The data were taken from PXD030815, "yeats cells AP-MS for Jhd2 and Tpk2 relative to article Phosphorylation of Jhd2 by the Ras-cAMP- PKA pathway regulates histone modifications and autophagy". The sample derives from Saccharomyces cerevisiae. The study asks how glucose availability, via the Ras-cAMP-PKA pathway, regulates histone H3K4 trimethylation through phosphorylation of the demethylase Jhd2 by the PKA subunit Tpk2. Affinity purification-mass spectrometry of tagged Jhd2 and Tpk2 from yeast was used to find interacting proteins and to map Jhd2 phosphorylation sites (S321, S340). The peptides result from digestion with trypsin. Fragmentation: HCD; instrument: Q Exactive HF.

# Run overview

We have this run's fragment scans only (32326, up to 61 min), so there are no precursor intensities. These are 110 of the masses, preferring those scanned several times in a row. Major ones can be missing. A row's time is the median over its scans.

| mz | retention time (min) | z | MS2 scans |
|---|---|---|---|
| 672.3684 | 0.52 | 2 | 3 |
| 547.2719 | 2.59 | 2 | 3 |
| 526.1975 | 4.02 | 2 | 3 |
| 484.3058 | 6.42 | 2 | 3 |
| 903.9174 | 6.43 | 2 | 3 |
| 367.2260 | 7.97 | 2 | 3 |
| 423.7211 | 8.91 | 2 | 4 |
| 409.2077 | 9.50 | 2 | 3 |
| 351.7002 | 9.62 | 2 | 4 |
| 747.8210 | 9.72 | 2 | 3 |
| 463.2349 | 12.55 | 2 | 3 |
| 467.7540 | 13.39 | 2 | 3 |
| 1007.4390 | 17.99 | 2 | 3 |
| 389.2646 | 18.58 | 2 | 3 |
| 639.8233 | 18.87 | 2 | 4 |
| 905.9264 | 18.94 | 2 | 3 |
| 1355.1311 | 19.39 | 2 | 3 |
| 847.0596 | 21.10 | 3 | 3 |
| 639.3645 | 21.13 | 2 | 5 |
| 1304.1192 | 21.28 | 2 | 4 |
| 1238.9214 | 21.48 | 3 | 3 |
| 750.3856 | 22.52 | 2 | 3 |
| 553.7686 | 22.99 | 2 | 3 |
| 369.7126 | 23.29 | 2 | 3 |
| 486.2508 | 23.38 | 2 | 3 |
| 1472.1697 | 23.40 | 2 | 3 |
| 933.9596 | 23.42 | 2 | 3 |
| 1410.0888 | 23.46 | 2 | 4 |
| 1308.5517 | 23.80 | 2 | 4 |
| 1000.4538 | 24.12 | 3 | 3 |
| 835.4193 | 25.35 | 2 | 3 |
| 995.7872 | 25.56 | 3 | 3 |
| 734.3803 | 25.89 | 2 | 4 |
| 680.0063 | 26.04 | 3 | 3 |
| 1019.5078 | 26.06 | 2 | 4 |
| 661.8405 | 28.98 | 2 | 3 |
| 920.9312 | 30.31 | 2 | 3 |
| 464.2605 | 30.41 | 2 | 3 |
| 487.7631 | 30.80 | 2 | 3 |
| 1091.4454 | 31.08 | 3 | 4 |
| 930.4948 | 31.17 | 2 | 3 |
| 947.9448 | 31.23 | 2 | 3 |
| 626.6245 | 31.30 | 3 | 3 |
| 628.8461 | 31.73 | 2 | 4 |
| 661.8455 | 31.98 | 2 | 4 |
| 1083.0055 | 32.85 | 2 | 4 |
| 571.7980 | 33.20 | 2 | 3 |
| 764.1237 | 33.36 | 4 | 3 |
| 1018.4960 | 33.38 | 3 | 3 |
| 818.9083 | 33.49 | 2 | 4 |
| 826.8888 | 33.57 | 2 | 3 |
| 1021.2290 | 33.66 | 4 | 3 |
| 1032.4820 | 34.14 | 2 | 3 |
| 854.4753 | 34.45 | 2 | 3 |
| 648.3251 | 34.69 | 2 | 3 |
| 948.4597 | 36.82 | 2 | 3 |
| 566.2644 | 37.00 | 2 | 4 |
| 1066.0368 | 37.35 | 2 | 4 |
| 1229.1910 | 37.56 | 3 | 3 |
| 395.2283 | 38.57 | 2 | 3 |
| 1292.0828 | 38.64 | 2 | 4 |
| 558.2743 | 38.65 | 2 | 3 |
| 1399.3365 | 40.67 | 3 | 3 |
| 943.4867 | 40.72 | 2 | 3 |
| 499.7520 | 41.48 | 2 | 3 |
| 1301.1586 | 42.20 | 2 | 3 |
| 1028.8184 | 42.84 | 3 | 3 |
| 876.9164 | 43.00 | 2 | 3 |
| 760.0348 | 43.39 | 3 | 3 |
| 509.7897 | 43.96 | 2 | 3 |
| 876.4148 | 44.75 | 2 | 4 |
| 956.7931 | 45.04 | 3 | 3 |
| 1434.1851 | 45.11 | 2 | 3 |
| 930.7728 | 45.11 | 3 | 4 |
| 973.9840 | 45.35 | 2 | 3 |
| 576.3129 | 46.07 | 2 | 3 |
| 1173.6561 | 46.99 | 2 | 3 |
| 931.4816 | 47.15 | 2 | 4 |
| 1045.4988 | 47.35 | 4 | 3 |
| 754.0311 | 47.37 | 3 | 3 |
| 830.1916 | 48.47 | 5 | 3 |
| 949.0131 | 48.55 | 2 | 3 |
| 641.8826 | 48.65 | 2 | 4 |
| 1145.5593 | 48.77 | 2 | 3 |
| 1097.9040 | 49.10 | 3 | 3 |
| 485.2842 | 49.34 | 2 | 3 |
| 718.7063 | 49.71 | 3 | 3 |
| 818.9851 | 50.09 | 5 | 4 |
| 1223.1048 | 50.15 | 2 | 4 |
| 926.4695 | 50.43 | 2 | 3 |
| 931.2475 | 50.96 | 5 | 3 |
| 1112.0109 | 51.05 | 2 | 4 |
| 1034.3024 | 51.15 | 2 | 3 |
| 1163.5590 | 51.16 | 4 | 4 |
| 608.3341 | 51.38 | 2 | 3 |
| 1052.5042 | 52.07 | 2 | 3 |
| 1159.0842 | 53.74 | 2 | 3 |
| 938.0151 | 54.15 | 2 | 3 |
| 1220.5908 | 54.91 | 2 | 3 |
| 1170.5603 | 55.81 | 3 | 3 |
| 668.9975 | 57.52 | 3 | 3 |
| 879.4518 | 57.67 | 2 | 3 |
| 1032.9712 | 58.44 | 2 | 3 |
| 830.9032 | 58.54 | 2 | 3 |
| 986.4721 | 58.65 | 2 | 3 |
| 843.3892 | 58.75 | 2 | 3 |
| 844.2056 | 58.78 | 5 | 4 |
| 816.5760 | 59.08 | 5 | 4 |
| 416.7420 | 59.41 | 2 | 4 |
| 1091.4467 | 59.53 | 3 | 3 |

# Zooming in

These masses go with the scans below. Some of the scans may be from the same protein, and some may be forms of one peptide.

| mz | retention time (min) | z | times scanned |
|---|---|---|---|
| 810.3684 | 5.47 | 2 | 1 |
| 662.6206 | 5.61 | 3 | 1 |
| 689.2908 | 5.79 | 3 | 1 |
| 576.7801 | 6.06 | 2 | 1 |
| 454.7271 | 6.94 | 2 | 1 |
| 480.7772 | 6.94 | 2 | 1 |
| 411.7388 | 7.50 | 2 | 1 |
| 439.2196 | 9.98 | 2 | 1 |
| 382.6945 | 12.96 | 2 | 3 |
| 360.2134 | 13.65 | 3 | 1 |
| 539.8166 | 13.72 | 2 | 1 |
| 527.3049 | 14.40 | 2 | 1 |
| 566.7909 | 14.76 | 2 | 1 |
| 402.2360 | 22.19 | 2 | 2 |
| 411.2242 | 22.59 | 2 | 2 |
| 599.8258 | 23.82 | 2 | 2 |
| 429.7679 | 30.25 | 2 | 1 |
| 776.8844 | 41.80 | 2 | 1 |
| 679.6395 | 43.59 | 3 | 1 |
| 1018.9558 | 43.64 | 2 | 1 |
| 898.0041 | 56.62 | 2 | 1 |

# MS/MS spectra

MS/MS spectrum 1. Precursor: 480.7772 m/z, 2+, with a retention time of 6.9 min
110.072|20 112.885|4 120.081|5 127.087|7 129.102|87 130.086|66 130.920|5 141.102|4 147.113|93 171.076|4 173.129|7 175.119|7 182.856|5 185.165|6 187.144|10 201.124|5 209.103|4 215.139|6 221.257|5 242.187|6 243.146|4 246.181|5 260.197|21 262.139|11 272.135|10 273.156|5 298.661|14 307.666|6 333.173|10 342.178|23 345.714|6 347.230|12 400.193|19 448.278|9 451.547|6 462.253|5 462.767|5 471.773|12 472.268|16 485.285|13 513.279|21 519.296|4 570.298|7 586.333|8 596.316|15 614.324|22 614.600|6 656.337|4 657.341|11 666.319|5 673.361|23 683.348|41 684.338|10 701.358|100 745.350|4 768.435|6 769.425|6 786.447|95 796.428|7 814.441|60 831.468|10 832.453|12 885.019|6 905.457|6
First choice: RDQITSLK
How sure: 0.99
Runners-up: none close
What each peak is:
110.072|20 [?] 112.885|4 [?] 120.081|5 [?] 127.087|7 [?] 129.102|87 [y1-H2O] 130.086|66 [y1-NH3] 130.920|5 [?] 141.102|4 [?] 147.113|93 [y1] 171.076|4 [?] 173.129|7 [int SL-CO] 175.119|7 [?] 182.856|5 [?] 185.165|6 [?] 187.144|10 [int IT-CO] 201.124|5 [int SL] 209.103|4 [?] 215.139|6 [int IT] 221.257|5 [?] 242.187|6 [y2-H2O] 243.146|4 [?] 246.181|5 [?] 260.197|21 [y2] 262.139|11 [?] 272.135|10 [b2] 273.156|5 [?] 298.661|14 [b5-H2O++] 307.666|6 [b5++] 333.173|10 [?] 342.178|23 [b6-H2O++] 345.714|6 [?] 347.230|12 [y3] 400.193|19 [b3] 448.278|9 [y4] 451.547|6 [?] 462.253|5 [?] 462.767|5 [?] 471.773|12 [precursor-H2O++] 472.268|16 [precursor-NH3++] 485.285|13 [a4] 513.279|21 [b4] 519.296|4 [?] 570.298|7 [?] 586.333|8 [a5] 596.316|15 [b5-H2O] 614.324|22 [b5] 614.600|6 [?] 656.337|4 [?] 657.341|11 [?] 666.319|5 [?] 673.361|23 [a6] 683.348|41 [b6-H2O] 684.338|10 [b6-NH3] 701.358|100 [b6] 745.350|4 [?] 768.435|6 [?] 769.425|6 [?] 786.447|95 [a7] 796.428|7 [b7-H2O] 814.441|60 [b7] 831.468|10 [?] 832.453|12 [?] 885.019|6 [?] 905.457|6 [?]

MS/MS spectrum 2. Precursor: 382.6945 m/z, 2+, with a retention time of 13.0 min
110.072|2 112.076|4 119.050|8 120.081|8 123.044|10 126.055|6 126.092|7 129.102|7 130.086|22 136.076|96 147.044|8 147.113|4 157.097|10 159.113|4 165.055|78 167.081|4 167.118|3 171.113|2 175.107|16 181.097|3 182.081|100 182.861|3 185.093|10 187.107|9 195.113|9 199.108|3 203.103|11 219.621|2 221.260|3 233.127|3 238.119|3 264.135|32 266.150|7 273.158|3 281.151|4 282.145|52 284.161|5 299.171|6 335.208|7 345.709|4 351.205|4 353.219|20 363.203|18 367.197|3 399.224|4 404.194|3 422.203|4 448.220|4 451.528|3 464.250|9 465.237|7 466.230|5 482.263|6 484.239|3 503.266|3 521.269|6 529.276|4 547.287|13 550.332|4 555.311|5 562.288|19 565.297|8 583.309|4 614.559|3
First choice: TTPPSVY
How sure: 0.85
Runners-up: none close
What each peak is:
110.072|2 [?] 112.076|4 [?] 119.050|8 [?] 120.081|8 [?] 123.044|10 [?] 126.055|6 [?] 126.092|7 [?] 129.102|7 [?] 130.086|22 [?] 136.076|96 [Imm-Y] 147.044|8 [?] 147.113|4 [?] 157.097|10 [?] 159.113|4 [int SV-CO] 165.055|78 [?] 167.081|4 [?] 167.118|3 [int PP-CO] 171.113|2 [int TP-CO] 175.107|16 [a2] 181.097|3 [int TP-H2O] 182.081|100 [y1] 182.861|3 [?] 185.093|10 [b2-H2O] 187.107|9 [int SV] 195.113|9 [int PP] 199.108|3 [int TP] 203.103|11 [b2] 219.621|2 [?] 221.260|3 [?] 233.127|3 [?] 238.119|3 [?] 264.135|32 [?] 266.150|7 [int PSV-H2O] 273.158|3 [?] 281.151|4 [y2] 282.145|52 [b3-H2O] 284.161|5 [int PSV] 299.171|6 [?] 335.208|7 [?] 345.709|4 [?] 351.205|4 [?] 353.219|20 [?] 363.203|18 [?] 367.197|3 [?] 399.224|4 [?] 404.194|3 [?] 422.203|4 [?] 448.220|4 [?] 451.528|3 [?] 464.250|9 [?] 465.237|7 [y4] 466.230|5 [b5-H2O] 482.263|6 [?] 484.239|3 [b5] 503.266|3 [?] 521.269|6 [?] 529.276|4 [?] 547.287|13 [?] 550.332|4 [?] 555.311|5 [a6] 562.288|19 [y5] 565.297|8 [b6-H2O] 583.309|4 [b6] 614.559|3 [?]

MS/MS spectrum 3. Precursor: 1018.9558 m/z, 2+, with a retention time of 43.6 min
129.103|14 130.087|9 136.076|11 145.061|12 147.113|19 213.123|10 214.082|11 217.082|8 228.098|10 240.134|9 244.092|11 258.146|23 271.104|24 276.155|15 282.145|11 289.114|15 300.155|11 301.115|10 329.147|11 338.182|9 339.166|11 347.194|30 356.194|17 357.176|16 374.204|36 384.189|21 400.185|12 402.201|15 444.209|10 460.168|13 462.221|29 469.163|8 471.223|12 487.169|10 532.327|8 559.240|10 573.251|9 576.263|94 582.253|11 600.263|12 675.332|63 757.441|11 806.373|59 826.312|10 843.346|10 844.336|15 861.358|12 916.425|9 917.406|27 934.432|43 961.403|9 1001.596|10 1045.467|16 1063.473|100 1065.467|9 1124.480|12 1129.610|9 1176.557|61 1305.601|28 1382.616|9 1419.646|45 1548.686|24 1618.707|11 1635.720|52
First choice: GSSGLSENEIEQMVNDAEK
How sure: 0.99
Runners-up: none close
What each peak is:
129.103|14 [y1-H2O] 130.087|9 [y1-NH3] 136.076|11 [?] 145.061|12 [b2] 147.113|19 [y1] 213.123|10 [?] 214.082|11 [b3-H2O] 217.082|8 [int SE] 228.098|10 [?] 240.134|9 [?] 244.092|11 [int EN] 258.146|23 [y2-H2O] 271.104|24 [b4-H2O] 276.155|15 [y2] 282.145|11 [?] 289.114|15 [b4] 300.155|11 [?] 301.115|10 [int NDA] 329.147|11 [int VND] 338.182|9 [?] 339.166|11 [int NEI-H2O] 347.194|30 [y3] 356.194|17 [?] 357.176|16 [int NEI] 374.204|36 [a5] 384.189|21 [b5-H2O] 400.185|12 [int VNDA] 402.201|15 [b5] 444.209|10 [y4-H2O] 460.168|13 [int SENE] 462.221|29 [y4] 469.163|8 [?] 471.223|12 [b6-H2O] 487.169|10 [?] 532.327|8 [?] 559.240|10 [y5-NH3] 573.251|9 [?] 576.263|94 [y5] 582.253|11 [?] 600.263|12 [b7-H2O] 675.332|63 [y6] 757.441|11 [?] 806.373|59 [y7] 826.312|10 [?] 843.346|10 [b9-H2O] 844.336|15 [b9-NH3] 861.358|12 [b9] 916.425|9 [y8-H2O] 917.406|27 [y8-NH3] 934.432|43 [y8] 961.403|9 [?] 1001.596|10 [?] 1045.467|16 [y9-H2O] 1063.473|100 [y9] 1065.467|9 [?] 1124.480|12 [?] 1129.610|9 [?] 1176.557|61 [y10] 1305.601|28 [y11] 1382.616|9 [?] 1419.646|45 [y12] 1548.686|24 [y13] 1618.707|11 [?] 1635.720|52 [y14]

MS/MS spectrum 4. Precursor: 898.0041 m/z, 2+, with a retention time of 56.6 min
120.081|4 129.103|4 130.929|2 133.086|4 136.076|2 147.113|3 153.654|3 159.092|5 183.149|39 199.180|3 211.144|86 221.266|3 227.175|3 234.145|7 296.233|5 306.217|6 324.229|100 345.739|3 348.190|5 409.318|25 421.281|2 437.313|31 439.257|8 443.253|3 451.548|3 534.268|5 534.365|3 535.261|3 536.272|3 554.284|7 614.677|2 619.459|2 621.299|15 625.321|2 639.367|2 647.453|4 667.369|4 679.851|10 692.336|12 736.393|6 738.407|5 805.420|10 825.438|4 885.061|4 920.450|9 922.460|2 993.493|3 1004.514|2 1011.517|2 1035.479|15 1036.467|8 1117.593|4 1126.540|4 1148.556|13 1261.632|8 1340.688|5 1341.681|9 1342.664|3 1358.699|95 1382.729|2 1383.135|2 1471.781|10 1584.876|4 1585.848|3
First choice: LPILPLIDDLASWNSK
How sure: 0.99
Runners-up: none close
What each peak is:
120.081|4 [?] 129.103|4 [y1-H2O] 130.929|2 [?] 133.086|4 [?] 136.076|2 [?] 147.113|3 [y1] 153.654|3 [?] 159.092|5 [Imm-W] 183.149|39 [a2] 199.180|3 [int IL-CO] 211.144|86 [b2] 221.266|3 [?] 227.175|3 [int IL] 234.145|7 [y2] 296.233|5 [a3] 306.217|6 [b3-H2O] 324.229|100 [b3] 345.739|3 [?] 348.190|5 [y3] 409.318|25 [a4] 421.281|2 [int PILP] 437.313|31 [b4] 439.257|8 [int PLID] 443.253|3 [?] 451.548|3 [?] 534.268|5 [y4] 534.365|3 [b5] 535.261|3 [?] 536.272|3 [?] 554.284|7 [int PLIDD] 614.677|2 [?] 619.459|2 [a6] 621.299|15 [y5] 625.321|2 [?] 639.367|2 [?] 647.453|4 [b6] 667.369|4 [int PLIDDL] 679.851|10 [y12++] 692.336|12 [y6] 736.393|6 [y13++] 738.407|5 [?] 805.420|10 [y7] 825.438|4 [?] 885.061|4 [?] 920.450|9 [y8] 922.460|2 [?] 993.493|3 [?] 1004.514|2 [?] 1011.517|2 [?] 1035.479|15 [y9] 1036.467|8 [?] 1117.593|4 [?] 1126.540|4 [?] 1148.556|13 [y10] 1261.632|8 [y11] 1340.688|5 [y12-H2O] 1341.681|9 [y12-NH3] 1342.664|3 [?] 1358.699|95 [y12] 1382.729|2 [?] 1383.135|2 [?] 1471.781|10 [y13] 1584.876|4 [y14] 1585.848|3 [?]

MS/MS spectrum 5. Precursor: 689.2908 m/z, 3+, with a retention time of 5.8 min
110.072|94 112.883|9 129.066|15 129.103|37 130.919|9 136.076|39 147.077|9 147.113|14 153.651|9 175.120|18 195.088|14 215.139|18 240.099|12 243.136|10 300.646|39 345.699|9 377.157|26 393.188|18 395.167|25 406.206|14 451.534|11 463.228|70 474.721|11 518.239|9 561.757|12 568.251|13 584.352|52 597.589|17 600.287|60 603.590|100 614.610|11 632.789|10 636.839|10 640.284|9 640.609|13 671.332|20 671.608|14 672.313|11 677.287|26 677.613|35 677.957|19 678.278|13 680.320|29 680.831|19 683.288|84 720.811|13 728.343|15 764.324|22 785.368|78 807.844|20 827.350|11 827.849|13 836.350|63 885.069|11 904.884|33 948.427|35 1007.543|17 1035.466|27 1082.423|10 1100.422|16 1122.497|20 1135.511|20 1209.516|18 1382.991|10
First choice: EQHGSSSGSSSSYGQHGSGSR
How sure: 0.99
Runners-up: none close
What each peak is:
110.072|94 [Imm-H] 112.883|9 [?] 129.066|15 [?] 129.103|37 [?] 130.919|9 [?] 136.076|39 [Imm-Y] 147.077|9 [?] 147.113|14 [?] 153.651|9 [?] 175.120|18 [y1] 195.088|14 [int HG] 215.139|18 [?] 240.099|12 [b2-H2O] 243.136|10 [?] 300.646|39 [y6++] 345.699|9 [?] 377.157|26 [b3-H2O] 393.188|18 [y8++] 395.167|25 [b3] 406.206|14 [y4] 451.534|11 [?] 463.228|70 [y5] 474.721|11 [y9++] 518.239|9 [y10++] 561.757|12 [y11++] 568.251|13 [?] 584.352|52 [?] 597.589|17 [?] 600.287|60 [y6] 603.590|100 [y19+++] 614.610|11 [?] 632.789|10 [?] 636.839|10 [?] 640.284|9 [?] 640.609|13 [?] 671.332|20 [?] 671.608|14 [?] 672.313|11 [?] 677.287|26 [y14++] 677.613|35 [?] 677.957|19 [?] 678.278|13 [?] 680.320|29 [?] 680.831|19 [?] 683.288|84 [precursor-H2O+++] 720.811|13 [y15++] 728.343|15 [y7] 764.324|22 [y16++] 785.368|78 [y8] 807.844|20 [y17++] 827.350|11 [y18-H2O++] 827.849|13 [y18-NH3++] 836.350|63 [y18++] 885.069|11 [?] 904.884|33 [y19++] 948.427|35 [y9] 1007.543|17 [?] 1035.466|27 [y10] 1082.423|10 [?] 1100.422|16 [b12-H2O] 1122.497|20 [y11] 1135.511|20 [?] 1209.516|18 [y12] 1382.991|10 [?]

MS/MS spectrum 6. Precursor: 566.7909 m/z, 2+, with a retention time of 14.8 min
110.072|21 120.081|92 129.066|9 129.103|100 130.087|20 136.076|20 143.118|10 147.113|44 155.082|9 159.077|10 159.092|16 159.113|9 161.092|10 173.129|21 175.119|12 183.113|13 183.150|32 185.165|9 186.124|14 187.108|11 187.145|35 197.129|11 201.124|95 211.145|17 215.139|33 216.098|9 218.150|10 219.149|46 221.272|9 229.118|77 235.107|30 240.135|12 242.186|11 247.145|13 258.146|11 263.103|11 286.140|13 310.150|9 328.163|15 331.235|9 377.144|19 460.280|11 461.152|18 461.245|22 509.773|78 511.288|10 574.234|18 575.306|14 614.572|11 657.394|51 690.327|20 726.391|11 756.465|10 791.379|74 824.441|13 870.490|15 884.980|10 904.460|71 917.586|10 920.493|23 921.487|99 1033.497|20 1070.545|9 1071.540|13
First choice: VEITDDEIAK
How sure: 0.99
Runners-up: none close
What each peak is:
110.072|21 [?] 120.081|92 [?] 129.066|9 [?] 129.103|100 [y1-H2O] 130.087|20 [y1-NH3] 136.076|20 [?] 143.118|10 [?] 147.113|44 [y1] 155.082|9 [?] 159.077|10 [?] 159.092|16 [?] 159.113|9 [?] 161.092|10 [?] 173.129|21 [?] 175.119|12 [?] 183.113|13 [?] 183.150|32 [?] 185.165|9 [?] 186.124|14 [?] 187.108|11 [?] 187.145|35 [?] 197.129|11 [?] 201.124|95 [a2] 211.145|17 [?] 215.139|33 [?] 216.098|9 [?] 218.150|10 [y2] 219.149|46 [?] 221.272|9 [?] 229.118|77 [b2] 235.107|30 [?] 240.135|12 [?] 242.186|11 [?] 247.145|13 [?] 258.146|11 [?] 263.103|11 [?] 286.140|13 [?] 310.150|9 [?] 328.163|15 [?] 331.235|9 [y3] 377.144|19 [?] 460.280|11 [y4] 461.152|18 [int TDDE] 461.245|22 [?] 509.773|78 [?] 511.288|10 [?] 574.234|18 [?] 575.306|14 [y5] 614.572|11 [?] 657.394|51 [?] 690.327|20 [y6] 726.391|11 [?] 756.465|10 [?] 791.379|74 [y7] 824.441|13 [?] 870.490|15 [?] 884.980|10 [?] 904.460|71 [y8] 917.586|10 [?] 920.493|23 [?] 921.487|99 [?] 1033.497|20 [y9] 1070.545|9 [?] 1071.540|13 [?]

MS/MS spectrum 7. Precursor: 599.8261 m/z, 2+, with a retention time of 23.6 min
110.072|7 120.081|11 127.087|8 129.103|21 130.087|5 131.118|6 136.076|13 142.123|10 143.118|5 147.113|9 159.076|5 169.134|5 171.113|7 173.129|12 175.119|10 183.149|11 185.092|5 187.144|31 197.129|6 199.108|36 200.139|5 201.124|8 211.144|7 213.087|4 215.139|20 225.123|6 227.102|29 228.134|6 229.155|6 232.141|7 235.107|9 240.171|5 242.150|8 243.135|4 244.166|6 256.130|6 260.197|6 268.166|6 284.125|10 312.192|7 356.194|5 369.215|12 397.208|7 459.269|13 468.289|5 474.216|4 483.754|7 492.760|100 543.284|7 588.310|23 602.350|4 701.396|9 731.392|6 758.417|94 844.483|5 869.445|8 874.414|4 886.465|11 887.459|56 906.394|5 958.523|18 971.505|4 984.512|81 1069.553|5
First choice: ITPEGLENIGR
How sure: 0.99
Runners-up: none close
What each peak is:
110.072|7 [?] 120.081|11 [?] 127.087|8 [?] 129.103|21 [?] 130.087|5 [?] 131.118|6 [?] 136.076|13 [?] 142.123|10 [?] 143.118|5 [int GL-CO] 147.113|9 [?] 159.076|5 [?] 169.134|5 [?] 171.113|7 [int GL] 173.129|12 [?] 175.119|10 [y1] 183.149|11 [?] 185.092|5 [?] 187.144|31 [a2] 197.129|6 [b2-H2O] 199.108|36 [int TP] 200.139|5 [int NI-CO] 201.124|8 [?] 211.144|7 [?] 213.087|4 [?] 215.139|20 [b2] 225.123|6 [int LE-H2O] 227.102|29 [int PE] 228.134|6 [int NI] 229.155|6 [?] 232.141|7 [y2] 235.107|9 [?] 240.171|5 [?] 242.150|8 [?] 243.135|4 [int LE] 244.166|6 [?] 256.130|6 [?] 260.197|6 [?] 268.166|6 [?] 284.125|10 [int PEG] 312.192|7 [b3] 356.194|5 [?] 369.215|12 [?] 397.208|7 [int PEGL] 459.269|13 [y4] 468.289|5 [?] 474.216|4 [?] 483.754|7 [y9-H2O++] 492.760|100 [y9++] 543.284|7 [y10++] 588.310|23 [y5] 602.350|4 [?] 701.396|9 [y6] 731.392|6 [?] 758.417|94 [y7] 844.483|5 [?] 869.445|8 [y8-H2O] 874.414|4 [?] 886.465|11 [?] 887.459|56 [y8] 906.394|5 [?] 958.523|18 [?] 971.505|4 [?] 984.512|81 [y9] 1069.553|5 [?]

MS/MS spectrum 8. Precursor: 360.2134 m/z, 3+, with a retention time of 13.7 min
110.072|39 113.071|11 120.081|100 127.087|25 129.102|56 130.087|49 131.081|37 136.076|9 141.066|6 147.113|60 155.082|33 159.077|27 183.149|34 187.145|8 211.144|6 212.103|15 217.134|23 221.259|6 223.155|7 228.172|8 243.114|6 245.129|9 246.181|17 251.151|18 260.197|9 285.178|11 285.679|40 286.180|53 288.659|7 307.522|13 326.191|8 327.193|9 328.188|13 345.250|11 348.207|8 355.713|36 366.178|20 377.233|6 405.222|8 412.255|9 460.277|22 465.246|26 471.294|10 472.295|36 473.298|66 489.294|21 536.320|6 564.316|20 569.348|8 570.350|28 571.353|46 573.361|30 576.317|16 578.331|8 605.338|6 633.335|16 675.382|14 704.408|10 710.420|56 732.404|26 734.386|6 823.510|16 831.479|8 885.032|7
First choice: TGPIHLDVVK
How sure: 0.99
Runners-up: none close
What each peak is:
110.072|39 [Imm-H] 113.071|11 [?] 120.081|100 [?] 127.087|25 [?] 129.102|56 [y1-H2O] 130.087|49 [y1-NH3] 131.081|37 [a2] 136.076|9 [?] 141.066|6 [b2-H2O] 147.113|60 [y1] 155.082|33 [?] 159.077|27 [b2] 183.149|34 [?] 187.145|8 [?] 211.144|6 [?] 212.103|15 [?] 217.134|23 [?] 221.259|6 [?] 223.155|7 [?] 228.172|8 [y2-H2O] 243.114|6 [?] 245.129|9 [?] 246.181|17 [y2] 251.151|18 [?] 260.197|9 [?] 285.178|11 [?] 285.679|40 [?] 286.180|53 [?] 288.659|7 [?] 307.522|13 [y8+++] 326.191|8 [?] 327.193|9 [?] 328.188|13 [int LDV] 345.250|11 [y3] 348.207|8 [?] 355.713|36 [y6++] 366.178|20 [int HLD] 377.233|6 [?] 405.222|8 [int GPIH] 412.255|9 [y7++] 460.277|22 [y4] 465.246|26 [int HLDV] 471.294|10 [?] 472.295|36 [?] 473.298|66 [?] 489.294|21 [y9++] 536.320|6 [?] 564.316|20 [?] 569.348|8 [?] 570.350|28 [?] 571.353|46 [?] 573.361|30 [y5] 576.317|16 [int PIHLD] 578.331|8 [?] 605.338|6 [?] 633.335|16 [?] 675.382|14 [int PIHLDV] 704.408|10 [?] 710.420|56 [y6] 732.404|26 [?] 734.386|6 [b7] 823.510|16 [y7] 831.479|8 [?] 885.032|7 [?]

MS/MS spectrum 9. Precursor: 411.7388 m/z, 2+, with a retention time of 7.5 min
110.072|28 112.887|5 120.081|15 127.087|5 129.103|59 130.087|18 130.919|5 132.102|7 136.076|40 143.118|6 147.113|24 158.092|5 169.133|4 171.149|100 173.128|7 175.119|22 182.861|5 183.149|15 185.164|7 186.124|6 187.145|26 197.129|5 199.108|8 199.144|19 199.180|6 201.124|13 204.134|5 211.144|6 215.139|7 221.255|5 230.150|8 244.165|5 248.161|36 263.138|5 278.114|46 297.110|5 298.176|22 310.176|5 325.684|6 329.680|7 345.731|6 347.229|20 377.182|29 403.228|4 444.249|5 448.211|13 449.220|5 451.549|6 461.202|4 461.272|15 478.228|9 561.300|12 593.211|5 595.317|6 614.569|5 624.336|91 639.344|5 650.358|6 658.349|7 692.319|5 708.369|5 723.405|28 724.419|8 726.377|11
First choice: VVYNVTK
How sure: 0.99
Runners-up: none close
What each peak is:
110.072|28 [?] 112.887|5 [?] 120.081|15 [?] 127.087|5 [?] 129.103|59 [y1-H2O] 130.087|18 [y1-NH3] 130.919|5 [?] 132.102|7 [?] 136.076|40 [Imm-Y] 143.118|6 [?] 147.113|24 [y1] 158.092|5 [?] 169.133|4 [?] 171.149|100 [a2] 173.128|7 [int VT-CO] 175.119|22 [?] 182.861|5 [?] 183.149|15 [?] 185.164|7 [?] 186.124|6 [?] 187.145|26 [?] 197.129|5 [?] 199.108|8 [?] 199.144|19 [b2] 199.180|6 [?] 201.124|13 [int VT] 204.134|5 [?] 211.144|6 [?] 215.139|7 [?] 221.255|5 [?] 230.150|8 [y2-H2O] 244.165|5 [?] 248.161|36 [y2] 263.138|5 [int VY] 278.114|46 [int YN] 297.110|5 [?] 298.176|22 [?] 310.176|5 [?] 325.684|6 [?] 329.680|7 [?] 345.731|6 [?] 347.229|20 [y3] 377.182|29 [int VYN] 403.228|4 [precursor-NH3++] 444.249|5 [y4-NH3] 448.211|13 [?] 449.220|5 [?] 451.549|6 [?] 461.202|4 [?] 461.272|15 [y4] 478.228|9 [int YNVT] 561.300|12 [?] 593.211|5 [?] 595.317|6 [?] 614.569|5 [?] 624.336|91 [y5] 639.344|5 [?] 650.358|6 [?] 658.349|7 [?] 692.319|5 [?] 708.369|5 [?] 723.405|28 [y6] 724.419|8 [?] 726.377|11 [?]

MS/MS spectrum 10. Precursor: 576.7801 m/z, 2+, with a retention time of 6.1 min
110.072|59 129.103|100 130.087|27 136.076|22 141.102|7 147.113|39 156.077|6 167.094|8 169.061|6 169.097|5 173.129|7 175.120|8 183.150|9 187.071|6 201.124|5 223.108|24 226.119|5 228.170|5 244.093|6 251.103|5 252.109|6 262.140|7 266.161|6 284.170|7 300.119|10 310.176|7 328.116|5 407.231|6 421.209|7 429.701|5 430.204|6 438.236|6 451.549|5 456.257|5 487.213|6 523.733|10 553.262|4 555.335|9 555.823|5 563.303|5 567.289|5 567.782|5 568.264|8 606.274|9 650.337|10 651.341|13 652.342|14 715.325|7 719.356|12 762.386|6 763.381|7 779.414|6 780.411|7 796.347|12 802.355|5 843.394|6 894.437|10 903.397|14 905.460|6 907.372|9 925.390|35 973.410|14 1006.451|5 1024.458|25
First choice: KVENEDQYK
How sure: 0.99
Runners-up: none close
What each peak is:
110.072|59 [?] 129.103|100 [y1-H2O] 130.087|27 [y1-NH3] 136.076|22 [Imm-Y] 141.102|7 [?] 147.113|39 [y1] 156.077|6 [?] 167.094|8 [?] 169.061|6 [?] 169.097|5 [?] 173.129|7 [?] 175.120|8 [?] 183.150|9 [?] 187.071|6 [?] 201.124|5 [?] 223.108|24 [?] 226.119|5 [?] 228.170|5 [b2] 244.093|6 [?] 251.103|5 [?] 252.109|6 [?] 262.140|7 [?] 266.161|6 [?] 284.170|7 [?] 300.119|10 [?] 310.176|7 [y2] 328.116|5 [?] 407.231|6 [?] 421.209|7 [y3-NH3] 429.701|5 [?] 430.204|6 [?] 438.236|6 [y3] 451.549|5 [?] 456.257|5 [?] 487.213|6 [?] 523.733|10 [?] 553.262|4 [y4] 555.335|9 [?] 555.823|5 [?] 563.303|5 [?] 567.289|5 [?] 567.782|5 [?] 568.264|8 [precursor-NH3++] 606.274|9 [?] 650.337|10 [?] 651.341|13 [?] 652.342|14 [?] 715.325|7 [b6] 719.356|12 [?] 762.386|6 [?] 763.381|7 [?] 779.414|6 [?] 780.411|7 [?] 796.347|12 [y6] 802.355|5 [?] 843.394|6 [?] 894.437|10 [?] 903.397|14 [?] 905.460|6 [?] 907.372|9 [y7-H2O] 925.390|35 [y7] 973.410|14 [?] 1006.451|5 [b8] 1024.458|25 [y8]

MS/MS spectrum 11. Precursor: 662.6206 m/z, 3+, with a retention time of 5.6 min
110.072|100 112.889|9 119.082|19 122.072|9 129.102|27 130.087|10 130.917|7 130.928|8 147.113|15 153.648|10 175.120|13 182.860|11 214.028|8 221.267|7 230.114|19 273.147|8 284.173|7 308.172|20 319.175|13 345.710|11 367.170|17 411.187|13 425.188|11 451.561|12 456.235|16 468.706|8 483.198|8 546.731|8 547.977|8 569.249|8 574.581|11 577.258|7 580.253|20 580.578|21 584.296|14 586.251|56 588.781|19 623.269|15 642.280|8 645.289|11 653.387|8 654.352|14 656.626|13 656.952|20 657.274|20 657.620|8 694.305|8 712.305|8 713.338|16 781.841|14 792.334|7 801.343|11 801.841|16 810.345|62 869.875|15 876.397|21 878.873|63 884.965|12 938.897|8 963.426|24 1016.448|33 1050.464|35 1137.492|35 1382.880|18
First choice: TQHGSGSGHSSSYEQHGSR
How sure: 0.99
Runners-up: none close
What each peak is:
110.072|100 [Imm-H] 112.889|9 [?] 119.082|19 [?] 122.072|9 [?] 129.102|27 [?] 130.087|10 [?] 130.917|7 [?] 130.928|8 [?] 147.113|15 [?] 153.648|10 [?] 175.120|13 [y1] 182.860|11 [?] 214.028|8 [?] 221.267|7 [?] 230.114|19 [b2] 273.147|8 [?] 284.173|7 [?] 308.172|20 [?] 319.175|13 [y3] 345.710|11 [?] 367.170|17 [b3] 411.187|13 [?] 425.188|11 [b9++] 451.561|12 [?] 456.235|16 [y4] 468.706|8 [b10++] 483.198|8 [?] 546.731|8 [b12-H2O++] 547.977|8 [?] 569.249|8 [y10++] 574.581|11 [?] 577.258|7 [?] 580.253|20 [?] 580.578|21 [?] 584.296|14 [y5] 586.251|56 [y17+++] 588.781|19 [?] 623.269|15 [?] 642.280|8 [?] 645.289|11 [?] 653.387|8 [?] 654.352|14 [?] 656.626|13 [precursor-H2O+++] 656.952|20 [precursor-NH3+++] 657.274|20 [y12-H2O++] 657.620|8 [?] 694.305|8 [?] 712.305|8 [b8] 713.338|16 [y6] 781.841|14 [y15++] 792.334|7 [?] 801.343|11 [y16-H2O++] 801.841|16 [y16-NH3++] 810.345|62 [y16++] 869.875|15 [y17-H2O++] 876.397|21 [y7] 878.873|63 [y17++] 884.965|12 [?] 938.897|8 [?] 963.426|24 [y8] 1016.448|33 [?] 1050.464|35 [y9] 1137.492|35 [y10] 1382.880|18 [?]

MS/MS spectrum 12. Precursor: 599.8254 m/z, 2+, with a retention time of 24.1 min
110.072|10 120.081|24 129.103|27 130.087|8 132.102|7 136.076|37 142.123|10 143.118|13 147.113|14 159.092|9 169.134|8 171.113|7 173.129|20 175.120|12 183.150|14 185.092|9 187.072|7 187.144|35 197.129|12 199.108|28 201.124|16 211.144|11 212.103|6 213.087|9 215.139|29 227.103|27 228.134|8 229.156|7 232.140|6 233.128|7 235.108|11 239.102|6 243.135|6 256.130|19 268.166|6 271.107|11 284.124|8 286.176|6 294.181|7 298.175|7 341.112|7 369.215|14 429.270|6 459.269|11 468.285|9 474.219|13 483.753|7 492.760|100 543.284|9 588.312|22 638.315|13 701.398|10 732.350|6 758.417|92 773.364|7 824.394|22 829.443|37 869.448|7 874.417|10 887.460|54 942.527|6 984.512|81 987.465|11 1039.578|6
Same precursor as scan 7. The peaks in common include scan 7's y4, y5, y6, y7, y8, y9, y9++ and y10++.
First choice: ITPEGLENIGR
How sure: 0.99
Runners-up: none close
What each peak is:
110.072|10 [?] 120.081|24 [?] 129.103|27 [?] 130.087|8 [?] 132.102|7 [?] 136.076|37 [?] 142.123|10 [?] 143.118|13 [int GL-CO] 147.113|14 [?] 159.092|9 [?] 169.134|8 [?] 171.113|7 [int GL] 173.129|20 [?] 175.120|12 [y1] 183.150|14 [?] 185.092|9 [?] 187.072|7 [int EG] 187.144|35 [a2] 197.129|12 [b2-H2O] 199.108|28 [int TP] 201.124|16 [?] 211.144|11 [?] 212.103|6 [?] 213.087|9 [?] 215.139|29 [b2] 227.103|27 [int PE] 228.134|8 [int NI] 229.156|7 [?] 232.140|6 [y2] 233.128|7 [?] 235.108|11 [?] 239.102|6 [?] 243.135|6 [int LE] 256.130|19 [?] 268.166|6 [?] 271.107|11 [?] 284.124|8 [int PEG] 286.176|6 [?] 294.181|7 [b3-H2O] 298.175|7 [?] 341.112|7 [?] 369.215|14 [?] 429.270|6 [?] 459.269|11 [y4] 468.285|9 [?] 474.219|13 [?] 483.753|7 [y9-H2O++] 492.760|100 [y9++] 543.284|9 [y10++] 588.312|22 [y5] 638.315|13 [?] 701.398|10 [y6] 732.350|6 [?] 758.417|92 [y7] 773.364|7 [?] 824.394|22 [?] 829.443|37 [?] 869.448|7 [y8-H2O] 874.417|10 [?] 887.460|54 [y8] 942.527|6 [?] 984.512|81 [y9] 987.465|11 [?] 1039.578|6 [?]

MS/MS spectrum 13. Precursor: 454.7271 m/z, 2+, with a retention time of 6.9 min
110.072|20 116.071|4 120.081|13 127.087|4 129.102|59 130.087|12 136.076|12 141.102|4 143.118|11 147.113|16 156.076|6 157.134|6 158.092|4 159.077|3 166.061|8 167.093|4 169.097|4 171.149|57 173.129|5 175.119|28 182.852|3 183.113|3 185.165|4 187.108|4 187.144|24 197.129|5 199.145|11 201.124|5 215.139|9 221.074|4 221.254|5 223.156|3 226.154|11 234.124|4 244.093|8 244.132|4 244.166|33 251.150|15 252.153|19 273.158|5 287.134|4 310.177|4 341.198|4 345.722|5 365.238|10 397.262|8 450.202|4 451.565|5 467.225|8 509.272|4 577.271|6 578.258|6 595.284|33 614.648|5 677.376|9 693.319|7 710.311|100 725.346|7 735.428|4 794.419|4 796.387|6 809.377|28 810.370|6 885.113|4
First choice: VVDQYER
How sure: 0.99
Runners-up: none close
What each peak is:
110.072|20 [?] 116.071|4 [?] 120.081|13 [?] 127.087|4 [?] 129.102|59 [?] 130.087|12 [?] 136.076|12 [Imm-Y] 141.102|4 [?] 143.118|11 [?] 147.113|16 [?] 156.076|6 [?] 157.134|6 [?] 158.092|4 [y1-NH3] 159.077|3 [?] 166.061|8 [?] 167.093|4 [?] 169.097|4 [?] 171.149|57 [a2] 173.129|5 [?] 175.119|28 [y1] 182.852|3 [?] 183.113|3 [?] 185.165|4 [?] 187.108|4 [?] 187.144|24 [?] 197.129|5 [?] 199.145|11 [b2] 201.124|5 [?] 215.139|9 [?] 221.074|4 [?] 221.254|5 [?] 223.156|3 [?] 226.154|11 [?] 234.124|4 [?] 244.093|8 [int DQ] 244.132|4 [?] 244.166|33 [?] 251.150|15 [?] 252.153|19 [?] 273.158|5 [?] 287.134|4 [y2-NH3] 310.177|4 [?] 341.198|4 [?] 345.722|5 [?] 365.238|10 [?] 397.262|8 [?] 450.202|4 [y3-NH3] 451.565|5 [?] 467.225|8 [y3] 509.272|4 [?] 577.271|6 [y4-H2O] 578.258|6 [y4-NH3] 595.284|33 [y4] 614.648|5 [?] 677.376|9 [?] 693.319|7 [?] 710.311|100 [y5] 725.346|7 [?] 735.428|4 [?] 794.419|4 [?] 796.387|6 [?] 809.377|28 [y6] 810.370|6 [?] 885.113|4 [?]

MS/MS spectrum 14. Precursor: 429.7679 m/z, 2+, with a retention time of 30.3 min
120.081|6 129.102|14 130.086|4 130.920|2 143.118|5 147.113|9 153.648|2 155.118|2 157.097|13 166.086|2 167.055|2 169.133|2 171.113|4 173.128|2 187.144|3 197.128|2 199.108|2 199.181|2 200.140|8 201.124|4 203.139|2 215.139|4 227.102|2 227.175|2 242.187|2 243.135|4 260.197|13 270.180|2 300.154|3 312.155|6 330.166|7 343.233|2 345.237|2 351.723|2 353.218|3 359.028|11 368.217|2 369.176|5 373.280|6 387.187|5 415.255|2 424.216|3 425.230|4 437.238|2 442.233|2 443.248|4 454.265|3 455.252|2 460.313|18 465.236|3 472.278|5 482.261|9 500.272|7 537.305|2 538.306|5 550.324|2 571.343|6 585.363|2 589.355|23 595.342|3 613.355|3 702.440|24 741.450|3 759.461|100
First choice: VGLESLLK
How sure: 0.99
Runners-up: none close
What each peak is:
120.081|6 [?] 129.102|14 [a2] 130.086|4 [y1-NH3] 130.920|2 [?] 143.118|5 [int GL-CO] 147.113|9 [y1] 153.648|2 [?] 155.118|2 [?] 157.097|13 [b2] 166.086|2 [?] 167.055|2 [?] 169.133|2 [?] 171.113|4 [int GL] 173.128|2 [int SL-CO] 187.144|3 [?] 197.128|2 [?] 199.108|2 [?] 199.181|2 [int LL-CO] 200.140|8 [?] 201.124|4 [int SL] 203.139|2 [?] 215.139|4 [int LE-CO] 227.102|2 [?] 227.175|2 [int LL] 242.187|2 [a3] 243.135|4 [int LE] 260.197|13 [y2] 270.180|2 [b3] 300.154|3 [int GLE] 312.155|6 [int LES-H2O] 330.166|7 [int LES] 343.233|2 [?] 345.237|2 [?] 351.723|2 [y6++] 353.218|3 [?] 359.028|11 [?] 368.217|2 [?] 369.176|5 [?] 373.280|6 [y3] 387.187|5 [int GLES] 415.255|2 [?] 424.216|3 [?] 425.230|4 [?] 437.238|2 [?] 442.233|2 [?] 443.248|4 [int LESL] 454.265|3 [?] 455.252|2 [?] 460.313|18 [y4] 465.236|3 [?] 472.278|5 [?] 482.261|9 [?] 500.272|7 [?] 537.305|2 [?] 538.306|5 [?] 550.324|2 [?] 571.343|6 [y5-H2O] 585.363|2 [?] 589.355|23 [y5] 595.342|3 [?] 613.355|3 [?] 702.440|24 [y6] 741.450|3 [y7-H2O] 759.461|100 [y7]

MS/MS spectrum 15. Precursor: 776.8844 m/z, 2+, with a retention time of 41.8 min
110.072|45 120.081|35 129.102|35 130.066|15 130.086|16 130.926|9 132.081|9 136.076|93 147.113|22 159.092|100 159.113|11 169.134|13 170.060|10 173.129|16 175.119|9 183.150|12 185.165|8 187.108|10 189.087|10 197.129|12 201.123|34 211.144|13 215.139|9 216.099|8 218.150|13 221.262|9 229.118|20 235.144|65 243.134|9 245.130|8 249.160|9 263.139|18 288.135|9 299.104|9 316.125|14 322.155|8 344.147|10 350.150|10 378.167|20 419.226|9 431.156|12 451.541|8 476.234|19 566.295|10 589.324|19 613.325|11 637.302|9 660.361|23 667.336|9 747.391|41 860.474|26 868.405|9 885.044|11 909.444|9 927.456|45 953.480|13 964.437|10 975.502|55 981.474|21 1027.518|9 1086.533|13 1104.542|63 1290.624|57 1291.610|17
First choice: VYWEDLSAIEEAK
How sure: 0.90
Runners-up: none close
What each peak is:
110.072|45 [?] 120.081|35 [?] 129.102|35 [y1-H2O] 130.066|15 [?] 130.086|16 [y1-NH3] 130.926|9 [?] 132.081|9 [?] 136.076|93 [Imm-Y] 147.113|22 [y1] 159.092|100 [Imm-W] 159.113|11 [?] 169.134|13 [?] 170.060|10 [?] 173.129|16 [?] 175.119|9 [?] 183.150|12 [?] 185.165|8 [?] 187.108|10 [?] 189.087|10 [?] 197.129|12 [?] 201.123|34 [y2-NH3] 211.144|13 [?] 215.139|9 [int IE-CO] 216.099|8 [?] 218.150|13 [y2] 221.262|9 [?] 229.118|20 [int DL] 235.144|65 [a2] 243.134|9 [int IE] 245.130|8 [b2-H2O] 249.160|9 [?] 263.139|18 [b2] 288.135|9 [?] 299.104|9 [?] 316.125|14 [?] 322.155|8 [int YW-CO] 344.147|10 [?] 350.150|10 [int YW] 378.167|20 [?] 419.226|9 [?] 431.156|12 [int WED] 451.541|8 [?] 476.234|19 [y4] 566.295|10 [?] 589.324|19 [y5] 613.325|11 [?] 637.302|9 [y11-NH3++] 660.361|23 [y6] 667.336|9 [?] 747.391|41 [y7] 860.474|26 [y8] 868.405|9 [?] 885.044|11 [?] 909.444|9 [?] 927.456|45 [?] 953.480|13 [?] 964.437|10 [b8] 975.502|55 [y9] 981.474|21 [?] 1027.518|9 [?] 1086.533|13 [y10-H2O] 1104.542|63 [y10] 1290.624|57 [y11] 1291.610|17 [?]

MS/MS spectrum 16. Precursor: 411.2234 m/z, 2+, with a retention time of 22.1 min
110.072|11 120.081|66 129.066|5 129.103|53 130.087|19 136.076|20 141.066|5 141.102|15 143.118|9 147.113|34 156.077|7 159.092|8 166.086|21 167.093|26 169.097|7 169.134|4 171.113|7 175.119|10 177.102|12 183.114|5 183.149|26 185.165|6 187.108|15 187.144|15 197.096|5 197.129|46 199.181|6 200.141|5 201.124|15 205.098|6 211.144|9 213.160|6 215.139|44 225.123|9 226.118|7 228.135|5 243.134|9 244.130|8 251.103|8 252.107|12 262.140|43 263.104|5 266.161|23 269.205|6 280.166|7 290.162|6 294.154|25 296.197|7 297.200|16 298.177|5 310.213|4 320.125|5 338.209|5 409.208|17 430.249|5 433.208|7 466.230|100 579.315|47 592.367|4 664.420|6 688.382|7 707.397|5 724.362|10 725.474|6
First choice: ELLGFDK
How sure: 0.99
Runners-up: none close
What each peak is:
110.072|11 [?] 120.081|66 [Imm-F] 129.066|5 [?] 129.103|53 [y1-H2O] 130.087|19 [y1-NH3] 136.076|20 [?] 141.066|5 [?] 141.102|15 [?] 143.118|9 [int LG-CO] 147.113|34 [y1] 156.077|7 [?] 159.092|8 [?] 166.086|21 [?] 167.093|26 [?] 169.097|7 [?] 169.134|4 [?] 171.113|7 [int LG] 175.119|10 [?] 177.102|12 [int GF-CO] 183.114|5 [?] 183.149|26 [?] 185.165|6 [?] 187.108|15 [?] 187.144|15 [?] 197.096|5 [?] 197.129|46 [?] 199.181|6 [?] 200.141|5 [?] 201.124|15 [?] 205.098|6 [int GF] 211.144|9 [?] 213.160|6 [?] 215.139|44 [a2] 225.123|9 [b2-H2O] 226.118|7 [?] 228.135|5 [?] 243.134|9 [b2] 244.130|8 [y2-H2O] 251.103|8 [?] 252.107|12 [?] 262.140|43 [y2] 263.104|5 [int FD] 266.161|23 [?] 269.205|6 [?] 280.166|7 [?] 290.162|6 [y5++] 294.154|25 [?] 296.197|7 [?] 297.200|16 [?] 298.177|5 [?] 310.213|4 [?] 320.125|5 [int GFD] 338.209|5 [b3-H2O] 409.208|17 [y3] 430.249|5 [?] 433.208|7 [int LGFD] 466.230|100 [y4] 579.315|47 [y5] 592.367|4 [?] 664.420|6 [?] 688.382|7 [?] 707.397|5 [?] 724.362|10 [?] 725.474|6 [?]

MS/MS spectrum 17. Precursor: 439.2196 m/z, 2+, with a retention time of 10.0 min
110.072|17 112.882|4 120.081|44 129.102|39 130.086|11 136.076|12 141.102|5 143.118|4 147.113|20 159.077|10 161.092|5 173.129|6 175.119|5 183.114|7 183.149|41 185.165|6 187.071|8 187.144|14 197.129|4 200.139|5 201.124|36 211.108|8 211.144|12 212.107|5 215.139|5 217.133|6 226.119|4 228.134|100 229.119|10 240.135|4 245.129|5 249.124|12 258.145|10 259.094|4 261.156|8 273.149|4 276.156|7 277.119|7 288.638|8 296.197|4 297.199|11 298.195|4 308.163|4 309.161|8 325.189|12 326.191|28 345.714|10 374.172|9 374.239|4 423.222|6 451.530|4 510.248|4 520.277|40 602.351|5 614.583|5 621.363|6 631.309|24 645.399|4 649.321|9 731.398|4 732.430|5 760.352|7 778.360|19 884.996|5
First choice: VEEPFEK
How sure: 0.99
Runners-up: none close
What each peak is:
110.072|17 [?] 112.882|4 [?] 120.081|44 [Imm-F] 129.102|39 [y1-H2O] 130.086|11 [y1-NH3] 136.076|12 [?] 141.102|5 [?] 143.118|4 [?] 147.113|20 [y1] 159.077|10 [?] 161.092|5 [?] 173.129|6 [?] 175.119|5 [?] 183.114|7 [?] 183.149|41 [?] 185.165|6 [?] 187.071|8 [?] 187.144|14 [?] 197.129|4 [?] 200.139|5 [?] 201.124|36 [a2] 211.108|8 [b2-H2O] 211.144|12 [?] 212.107|5 [?] 215.139|5 [?] 217.133|6 [?] 226.119|4 [?] 228.134|100 [?] 229.119|10 [b2] 240.135|4 [?] 245.129|5 [?] 249.124|12 [?] 258.145|10 [y2-H2O] 259.094|4 [?] 261.156|8 [?] 273.149|4 [?] 276.156|7 [y2] 277.119|7 [?] 288.638|8 [?] 296.197|4 [?] 297.199|11 [?] 298.195|4 [?] 308.163|4 [?] 309.161|8 [?] 325.189|12 [?] 326.191|28 [?] 345.714|10 [?] 374.172|9 [int EPF] 374.239|4 [?] 423.222|6 [y3] 451.530|4 [?] 510.248|4 [?] 520.277|40 [y4] 602.351|5 [?] 614.583|5 [?] 621.363|6 [?] 631.309|24 [y5-H2O] 645.399|4 [?] 649.321|9 [y5] 731.398|4 [?] 732.430|5 [?] 760.352|7 [y6-H2O] 778.360|19 [y6] 884.996|5 [?]

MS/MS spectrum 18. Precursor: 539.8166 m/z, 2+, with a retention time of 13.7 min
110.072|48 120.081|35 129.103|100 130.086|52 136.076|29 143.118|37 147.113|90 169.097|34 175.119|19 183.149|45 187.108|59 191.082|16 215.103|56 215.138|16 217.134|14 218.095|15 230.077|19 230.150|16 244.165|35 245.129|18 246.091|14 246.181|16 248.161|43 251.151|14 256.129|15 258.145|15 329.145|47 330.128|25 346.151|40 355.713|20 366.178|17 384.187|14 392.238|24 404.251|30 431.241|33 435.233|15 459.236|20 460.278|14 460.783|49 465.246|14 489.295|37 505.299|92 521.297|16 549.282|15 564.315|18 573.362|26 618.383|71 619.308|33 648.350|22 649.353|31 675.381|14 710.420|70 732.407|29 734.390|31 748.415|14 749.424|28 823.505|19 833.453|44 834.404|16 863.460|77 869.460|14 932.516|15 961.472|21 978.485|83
The same neutral mass as scan 8, at another charge and at about the same time. Recurring here: scan 8's y1, y2, y4, y5, y6, y6++, y7 and y9++.
First choice: TGPIHLDVVK
How sure: 0.99
Runners-up: none close
What each peak is:
110.072|48 [Imm-H] 120.081|35 [?] 129.103|100 [y1-H2O] 130.086|52 [y1-NH3] 136.076|29 [?] 143.118|37 [?] 147.113|90 [y1] 169.097|34 [?] 175.119|19 [?] 183.149|45 [?] 187.108|59 [?] 191.082|16 [?] 215.103|56 [?] 215.138|16 [?] 217.134|14 [?] 218.095|15 [?] 230.077|19 [?] 230.150|16 [?] 244.165|35 [?] 245.129|18 [?] 246.091|14 [?] 246.181|16 [y2] 248.161|43 [?] 251.151|14 [?] 256.129|15 [b3] 258.145|15 [?] 329.145|47 [?] 330.128|25 [?] 346.151|40 [?] 355.713|20 [y6++] 366.178|17 [int HLD] 384.187|14 [?] 392.238|24 [?] 404.251|30 [?] 431.241|33 [?] 435.233|15 [?] 459.236|20 [?] 460.278|14 [y4] 460.783|49 [y8++] 465.246|14 [int HLDV] 489.295|37 [y9++] 505.299|92 [?] 521.297|16 [?] 549.282|15 [?] 564.315|18 [?] 573.362|26 [y5] 618.383|71 [?] 619.308|33 [?] 648.350|22 [?] 649.353|31 [?] 675.381|14 [int PIHLDV] 710.420|70 [y6] 732.407|29 [?] 734.390|31 [b7] 748.415|14 [?] 749.424|28 [?] 823.505|19 [y7] 833.453|44 [b8] 834.404|16 [?] 863.460|77 [?] 869.460|14 [?] 932.516|15 [b9] 961.472|21 [?] 978.485|83 [?]

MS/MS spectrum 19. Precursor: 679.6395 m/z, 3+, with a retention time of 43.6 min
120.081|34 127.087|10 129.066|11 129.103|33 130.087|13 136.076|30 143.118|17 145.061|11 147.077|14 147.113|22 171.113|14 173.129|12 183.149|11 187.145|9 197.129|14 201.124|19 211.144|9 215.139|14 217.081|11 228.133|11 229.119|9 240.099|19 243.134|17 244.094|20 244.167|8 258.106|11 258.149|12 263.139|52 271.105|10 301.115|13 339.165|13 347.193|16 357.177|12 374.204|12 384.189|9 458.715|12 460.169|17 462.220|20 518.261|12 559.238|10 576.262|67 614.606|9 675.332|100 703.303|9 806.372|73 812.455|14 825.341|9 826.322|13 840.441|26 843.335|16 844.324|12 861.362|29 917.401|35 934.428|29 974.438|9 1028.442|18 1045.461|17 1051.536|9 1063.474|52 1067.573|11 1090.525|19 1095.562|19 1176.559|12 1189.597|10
Same neutral mass as scan 3, in a different charge state and at about the same time. Shared peaks include scan 3's y3, y4, y5, y6, y7, y8, y9 and y10.
First choice: GSSGLSENEIEQMVNDAEK
How sure: 0.99
Runners-up: none close
What each peak is:
120.081|34 [?] 127.087|10 [?] 129.066|11 [?] 129.103|33 [y1-H2O] 130.087|13 [y1-NH3] 136.076|30 [?] 143.118|17 [int GL-CO] 145.061|11 [b2] 147.077|14 [?] 147.113|22 [y1] 171.113|14 [int GL] 173.129|12 [int LS-CO] 183.149|11 [?] 187.145|9 [?] 197.129|14 [?] 201.124|19 [int LS] 211.144|9 [?] 215.139|14 [int EI-CO] 217.081|11 [int SE] 228.133|11 [?] 229.119|9 [?] 240.099|19 [?] 243.134|17 [int EI] 244.094|20 [int EN] 244.167|8 [?] 258.106|11 [?] 258.149|12 [y2-H2O] 263.139|52 [?] 271.105|10 [b4-H2O] 301.115|13 [int NDA] 339.165|13 [int NEI-H2O] 347.193|16 [y3] 357.177|12 [int NEI] 374.204|12 [?] 384.189|9 [b5-H2O] 458.715|12 [y8-H2O++] 460.169|17 [int SENE] 462.220|20 [y4] 518.261|12 [?] 559.238|10 [y5-NH3] 576.262|67 [y5] 614.606|9 [?] 675.332|100 [y6] 703.303|9 [?] 806.372|73 [y7] 812.455|14 [?] 825.341|9 [?] 826.322|13 [?] 840.441|26 [?] 843.335|16 [?] 844.324|12 [?] 861.362|29 [b9] 917.401|35 [y8-NH3] 934.428|29 [y8] 974.438|9 [b10] 1028.442|18 [?] 1045.461|17 [y9-H2O] 1051.536|9 [?] 1063.474|52 [y9] 1067.573|11 [?] 1090.525|19 [?] 1095.562|19 [?] 1176.559|12 [y10] 1189.597|10 [?]

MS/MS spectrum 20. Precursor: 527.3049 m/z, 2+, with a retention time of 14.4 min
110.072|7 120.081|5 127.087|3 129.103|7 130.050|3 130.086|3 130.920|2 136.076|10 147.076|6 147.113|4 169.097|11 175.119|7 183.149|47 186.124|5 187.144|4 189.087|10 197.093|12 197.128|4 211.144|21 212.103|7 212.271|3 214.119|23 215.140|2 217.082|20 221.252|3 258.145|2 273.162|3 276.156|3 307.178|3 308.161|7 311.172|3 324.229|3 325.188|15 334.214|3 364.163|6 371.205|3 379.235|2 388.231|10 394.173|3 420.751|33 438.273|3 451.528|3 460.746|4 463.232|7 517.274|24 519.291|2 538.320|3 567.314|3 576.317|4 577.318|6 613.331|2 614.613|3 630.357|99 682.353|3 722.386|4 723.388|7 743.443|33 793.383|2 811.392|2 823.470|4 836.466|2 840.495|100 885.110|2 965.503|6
First choice: VNPIIENVR
How sure: 0.99
Runners-up: none close
What each peak is:
110.072|7 [?] 120.081|5 [?] 127.087|3 [?] 129.103|7 [?] 130.050|3 [?] 130.086|3 [?] 130.920|2 [?] 136.076|10 [?] 147.076|6 [?] 147.113|4 [?] 169.097|11 [?] 175.119|7 [y1] 183.149|47 [int PI-CO] 186.124|5 [a2] 187.144|4 [?] 189.087|10 [?] 197.093|12 [b2-NH3] 197.128|4 [?] 211.144|21 [int PI] 212.103|7 [int NP] 212.271|3 [?] 214.119|23 [b2] 215.140|2 [?] 217.082|20 [?] 221.252|3 [?] 258.145|2 [?] 273.162|3 [?] 276.156|3 [?] 307.178|3 [?] 308.161|7 [?] 311.172|3 [b3] 324.229|3 [int PII] 325.188|15 [int NPI] 334.214|3 [?] 364.163|6 [?] 371.205|3 [y3-NH3] 379.235|2 [?] 388.231|10 [y3] 394.173|3 [?] 420.751|33 [y7++] 438.273|3 [int NPII] 451.528|3 [?] 460.746|4 [?] 463.232|7 [?] 517.274|24 [y4] 519.291|2 [?] 538.320|3 [?] 567.314|3 [int PIIEN] 576.317|4 [?] 577.318|6 [?] 613.331|2 [y5-NH3] 614.613|3 [?] 630.357|99 [y5] 682.353|3 [?] 722.386|4 [?] 723.388|7 [?] 743.443|33 [y6] 793.383|2 [?] 811.392|2 [?] 823.470|4 [y7-NH3] 836.466|2 [?] 840.495|100 [y7] 885.110|2 [?] 965.503|6 [?]

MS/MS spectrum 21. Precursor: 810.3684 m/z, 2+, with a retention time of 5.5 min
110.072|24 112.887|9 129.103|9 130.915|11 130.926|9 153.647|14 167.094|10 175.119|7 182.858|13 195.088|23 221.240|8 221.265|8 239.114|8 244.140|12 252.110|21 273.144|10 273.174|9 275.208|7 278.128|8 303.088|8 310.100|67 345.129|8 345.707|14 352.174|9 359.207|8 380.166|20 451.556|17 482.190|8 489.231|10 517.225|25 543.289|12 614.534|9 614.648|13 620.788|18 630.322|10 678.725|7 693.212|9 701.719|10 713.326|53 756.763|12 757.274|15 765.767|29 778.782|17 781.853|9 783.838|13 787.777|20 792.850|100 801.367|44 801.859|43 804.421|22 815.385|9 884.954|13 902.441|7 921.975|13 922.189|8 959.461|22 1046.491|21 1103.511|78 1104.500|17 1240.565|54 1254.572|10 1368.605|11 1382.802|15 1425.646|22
First choice: GHGQHGSGSGQSPSPSR
How sure: 0.99
Runners-up: none close
What each peak is:
110.072|24 [Imm-H] 112.887|9 [?] 129.103|9 [?] 130.915|11 [?] 130.926|9 [?] 153.647|14 [?] 167.094|10 [a2] 175.119|7 [y1] 182.858|13 [?] 195.088|23 [b2] 221.240|8 [?] 221.265|8 [?] 239.114|8 [?] 244.140|12 [y2-H2O] 252.110|21 [b3] 273.144|10 [?] 273.174|9 [?] 275.208|7 [?] 278.128|8 [?] 303.088|8 [?] 310.100|67 [?] 345.129|8 [?] 345.707|14 [?] 352.174|9 [a4] 359.207|8 [y3] 380.166|20 [b4] 451.556|17 [?] 482.190|8 [?] 489.231|10 [a5] 517.225|25 [b5] 543.289|12 [y5] 614.534|9 [?] 614.648|13 [?] 620.788|18 [y13++] 630.322|10 [y6] 678.725|7 [?] 693.212|9 [?] 701.719|10 [?] 713.326|53 [y15++] 756.763|12 [?] 757.274|15 [?] 765.767|29 [?] 778.782|17 [?] 781.853|9 [y16++] 783.838|13 [?] 787.777|20 [?] 792.850|100 [?] 801.367|44 [precursor-H2O++] 801.859|43 [precursor-NH3++] 804.421|22 [?] 815.385|9 [?] 884.954|13 [?] 902.441|7 [y9] 921.975|13 [?] 922.189|8 [?] 959.461|22 [y10] 1046.491|21 [y11] 1103.511|78 [y12] 1104.500|17 [?] 1240.565|54 [y13] 1254.572|10 [?] 1368.605|11 [y14] 1382.802|15 [?] 1425.646|22 [y15]

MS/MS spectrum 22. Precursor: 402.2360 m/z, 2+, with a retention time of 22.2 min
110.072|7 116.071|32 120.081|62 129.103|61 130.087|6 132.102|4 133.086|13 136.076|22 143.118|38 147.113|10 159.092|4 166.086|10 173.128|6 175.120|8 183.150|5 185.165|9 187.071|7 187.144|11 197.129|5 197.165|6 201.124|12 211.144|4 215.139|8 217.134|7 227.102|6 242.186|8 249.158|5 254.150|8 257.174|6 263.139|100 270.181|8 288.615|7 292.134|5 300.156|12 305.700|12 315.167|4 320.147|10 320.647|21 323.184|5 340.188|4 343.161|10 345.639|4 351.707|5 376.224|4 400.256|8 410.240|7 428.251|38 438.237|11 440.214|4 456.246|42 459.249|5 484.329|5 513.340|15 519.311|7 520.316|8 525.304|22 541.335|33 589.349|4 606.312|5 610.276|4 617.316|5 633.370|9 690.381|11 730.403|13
First choice: IKGELPF
How sure: 0.95
Runners-up: none close
What each peak is:
110.072|7 [?] 116.071|32 [?] 120.081|62 [Imm-F] 129.103|61 [?] 130.087|6 [?] 132.102|4 [?] 133.086|13 [?] 136.076|22 [?] 143.118|38 [?] 147.113|10 [?] 159.092|4 [?] 166.086|10 [y1] 173.128|6 [?] 175.120|8 [?] 183.150|5 [?] 185.165|9 [?] 187.071|7 [?] 187.144|11 [?] 197.129|5 [?] 197.165|6 [?] 201.124|12 [?] 211.144|4 [?] 215.139|8 [?] 217.134|7 [?] 227.102|6 [?] 242.186|8 [b2] 249.158|5 [?] 254.150|8 [?] 257.174|6 [?] 263.139|100 [y2] 270.181|8 [?] 288.615|7 [?] 292.134|5 [?] 300.156|12 [int GEL] 305.700|12 [?] 315.167|4 [int KGE] 320.147|10 [?] 320.647|21 [?] 323.184|5 [?] 340.188|4 [int ELP] 343.161|10 [?] 345.639|4 [?] 351.707|5 [?] 376.224|4 [y3] 400.256|8 [a4] 410.240|7 [b4-H2O] 428.251|38 [b4] 438.237|11 [?] 440.214|4 [?] 456.246|42 [?] 459.249|5 [?] 484.329|5 [?] 513.340|15 [a5] 519.311|7 [?] 520.316|8 [?] 525.304|22 [?] 541.335|33 [b5] 589.349|4 [?] 606.312|5 [?] 610.276|4 [?] 617.316|5 [?] 633.370|9 [?] 690.381|11 [y6] 730.403|13 [?]

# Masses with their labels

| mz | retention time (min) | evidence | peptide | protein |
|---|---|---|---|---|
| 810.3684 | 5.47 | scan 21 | GHGQHGSGSGQSPSPSR | HRNR of Homo sapiens, a contaminant |
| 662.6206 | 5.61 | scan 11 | TQHGSGSGHSSSYEQHGSR | HRNR of Homo sapiens, a contaminant |
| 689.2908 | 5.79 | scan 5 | EQHGSSSGSSSSYGQHGSGSR | HRNR of Homo sapiens, a contaminant |
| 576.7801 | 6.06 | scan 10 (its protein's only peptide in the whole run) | KVENEDQYK | COX6 (rests on one peptide) |
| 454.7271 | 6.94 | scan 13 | VVDQYER | HIS4 |
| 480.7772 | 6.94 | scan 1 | RDQITSLK | SSC1 |
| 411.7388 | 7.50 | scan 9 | VVYNVTK | RPL21A (or a close relative) |
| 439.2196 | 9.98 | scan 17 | VEEPFEK | ADE13 |
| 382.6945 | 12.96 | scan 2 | TTPPSVY | - |
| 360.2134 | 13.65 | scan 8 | TGPIHLDVVK | HIS4 |
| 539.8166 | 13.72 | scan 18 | TGPIHLDVVK | HIS4 |
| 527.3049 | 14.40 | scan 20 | VNPIIENVR | HIS4 |
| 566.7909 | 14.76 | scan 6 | VEITDDEIAK | ADE13 |
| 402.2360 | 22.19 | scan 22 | IKGELPF | ADE13 |
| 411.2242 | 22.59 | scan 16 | ELLGFDK | ADE13 |
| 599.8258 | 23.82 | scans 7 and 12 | ITPEGLENIGR | HIS4 |
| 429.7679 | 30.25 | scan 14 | VGLESLLK | HIS4 |
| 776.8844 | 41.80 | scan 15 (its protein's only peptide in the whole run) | VYWEDLSAIEEAK | KEL3 (rests on one peptide) |
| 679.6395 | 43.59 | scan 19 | GSSGLSENEIEQMVNDAEK | SSC1 |
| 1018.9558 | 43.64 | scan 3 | GSSGLSENEIEQMVNDAEK | SSC1 |
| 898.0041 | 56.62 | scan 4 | LPILPLIDDLASWNSK | HIS4 |

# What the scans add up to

- Scans 1, 3 and 19: 2 peptides of Import motor subunit, mitochondrial (SSC1, P0CS90). These scans cover residues 526-544 and 589-596 of its 654 residues.
- Scans 4, 7, 8, 12, 13, 14, 18 and 20: 6 peptides of Histidine biosynthesis trifunctional protein (HIS4, P00815). These scans cover residues 3-18, 156-162, 246-253, 354-363, 388-396 and 756-766 of its 799 residues.
- Scans 5, 11 and 21: 3 peptides of Hornerin (HRNR, Q86YZ3, Homo sapiens), a common contaminant. These scans cover residues 945-963, 971-991 and 995-1011 of its 2850 residues.
- Scans 6, 16, 17 and 22: 4 peptides of Adenylosuccinate lyase (ADE13, Q05911). These scans cover residues 64-73, 225-231, 275-281 and 370-376 of its 482 residues.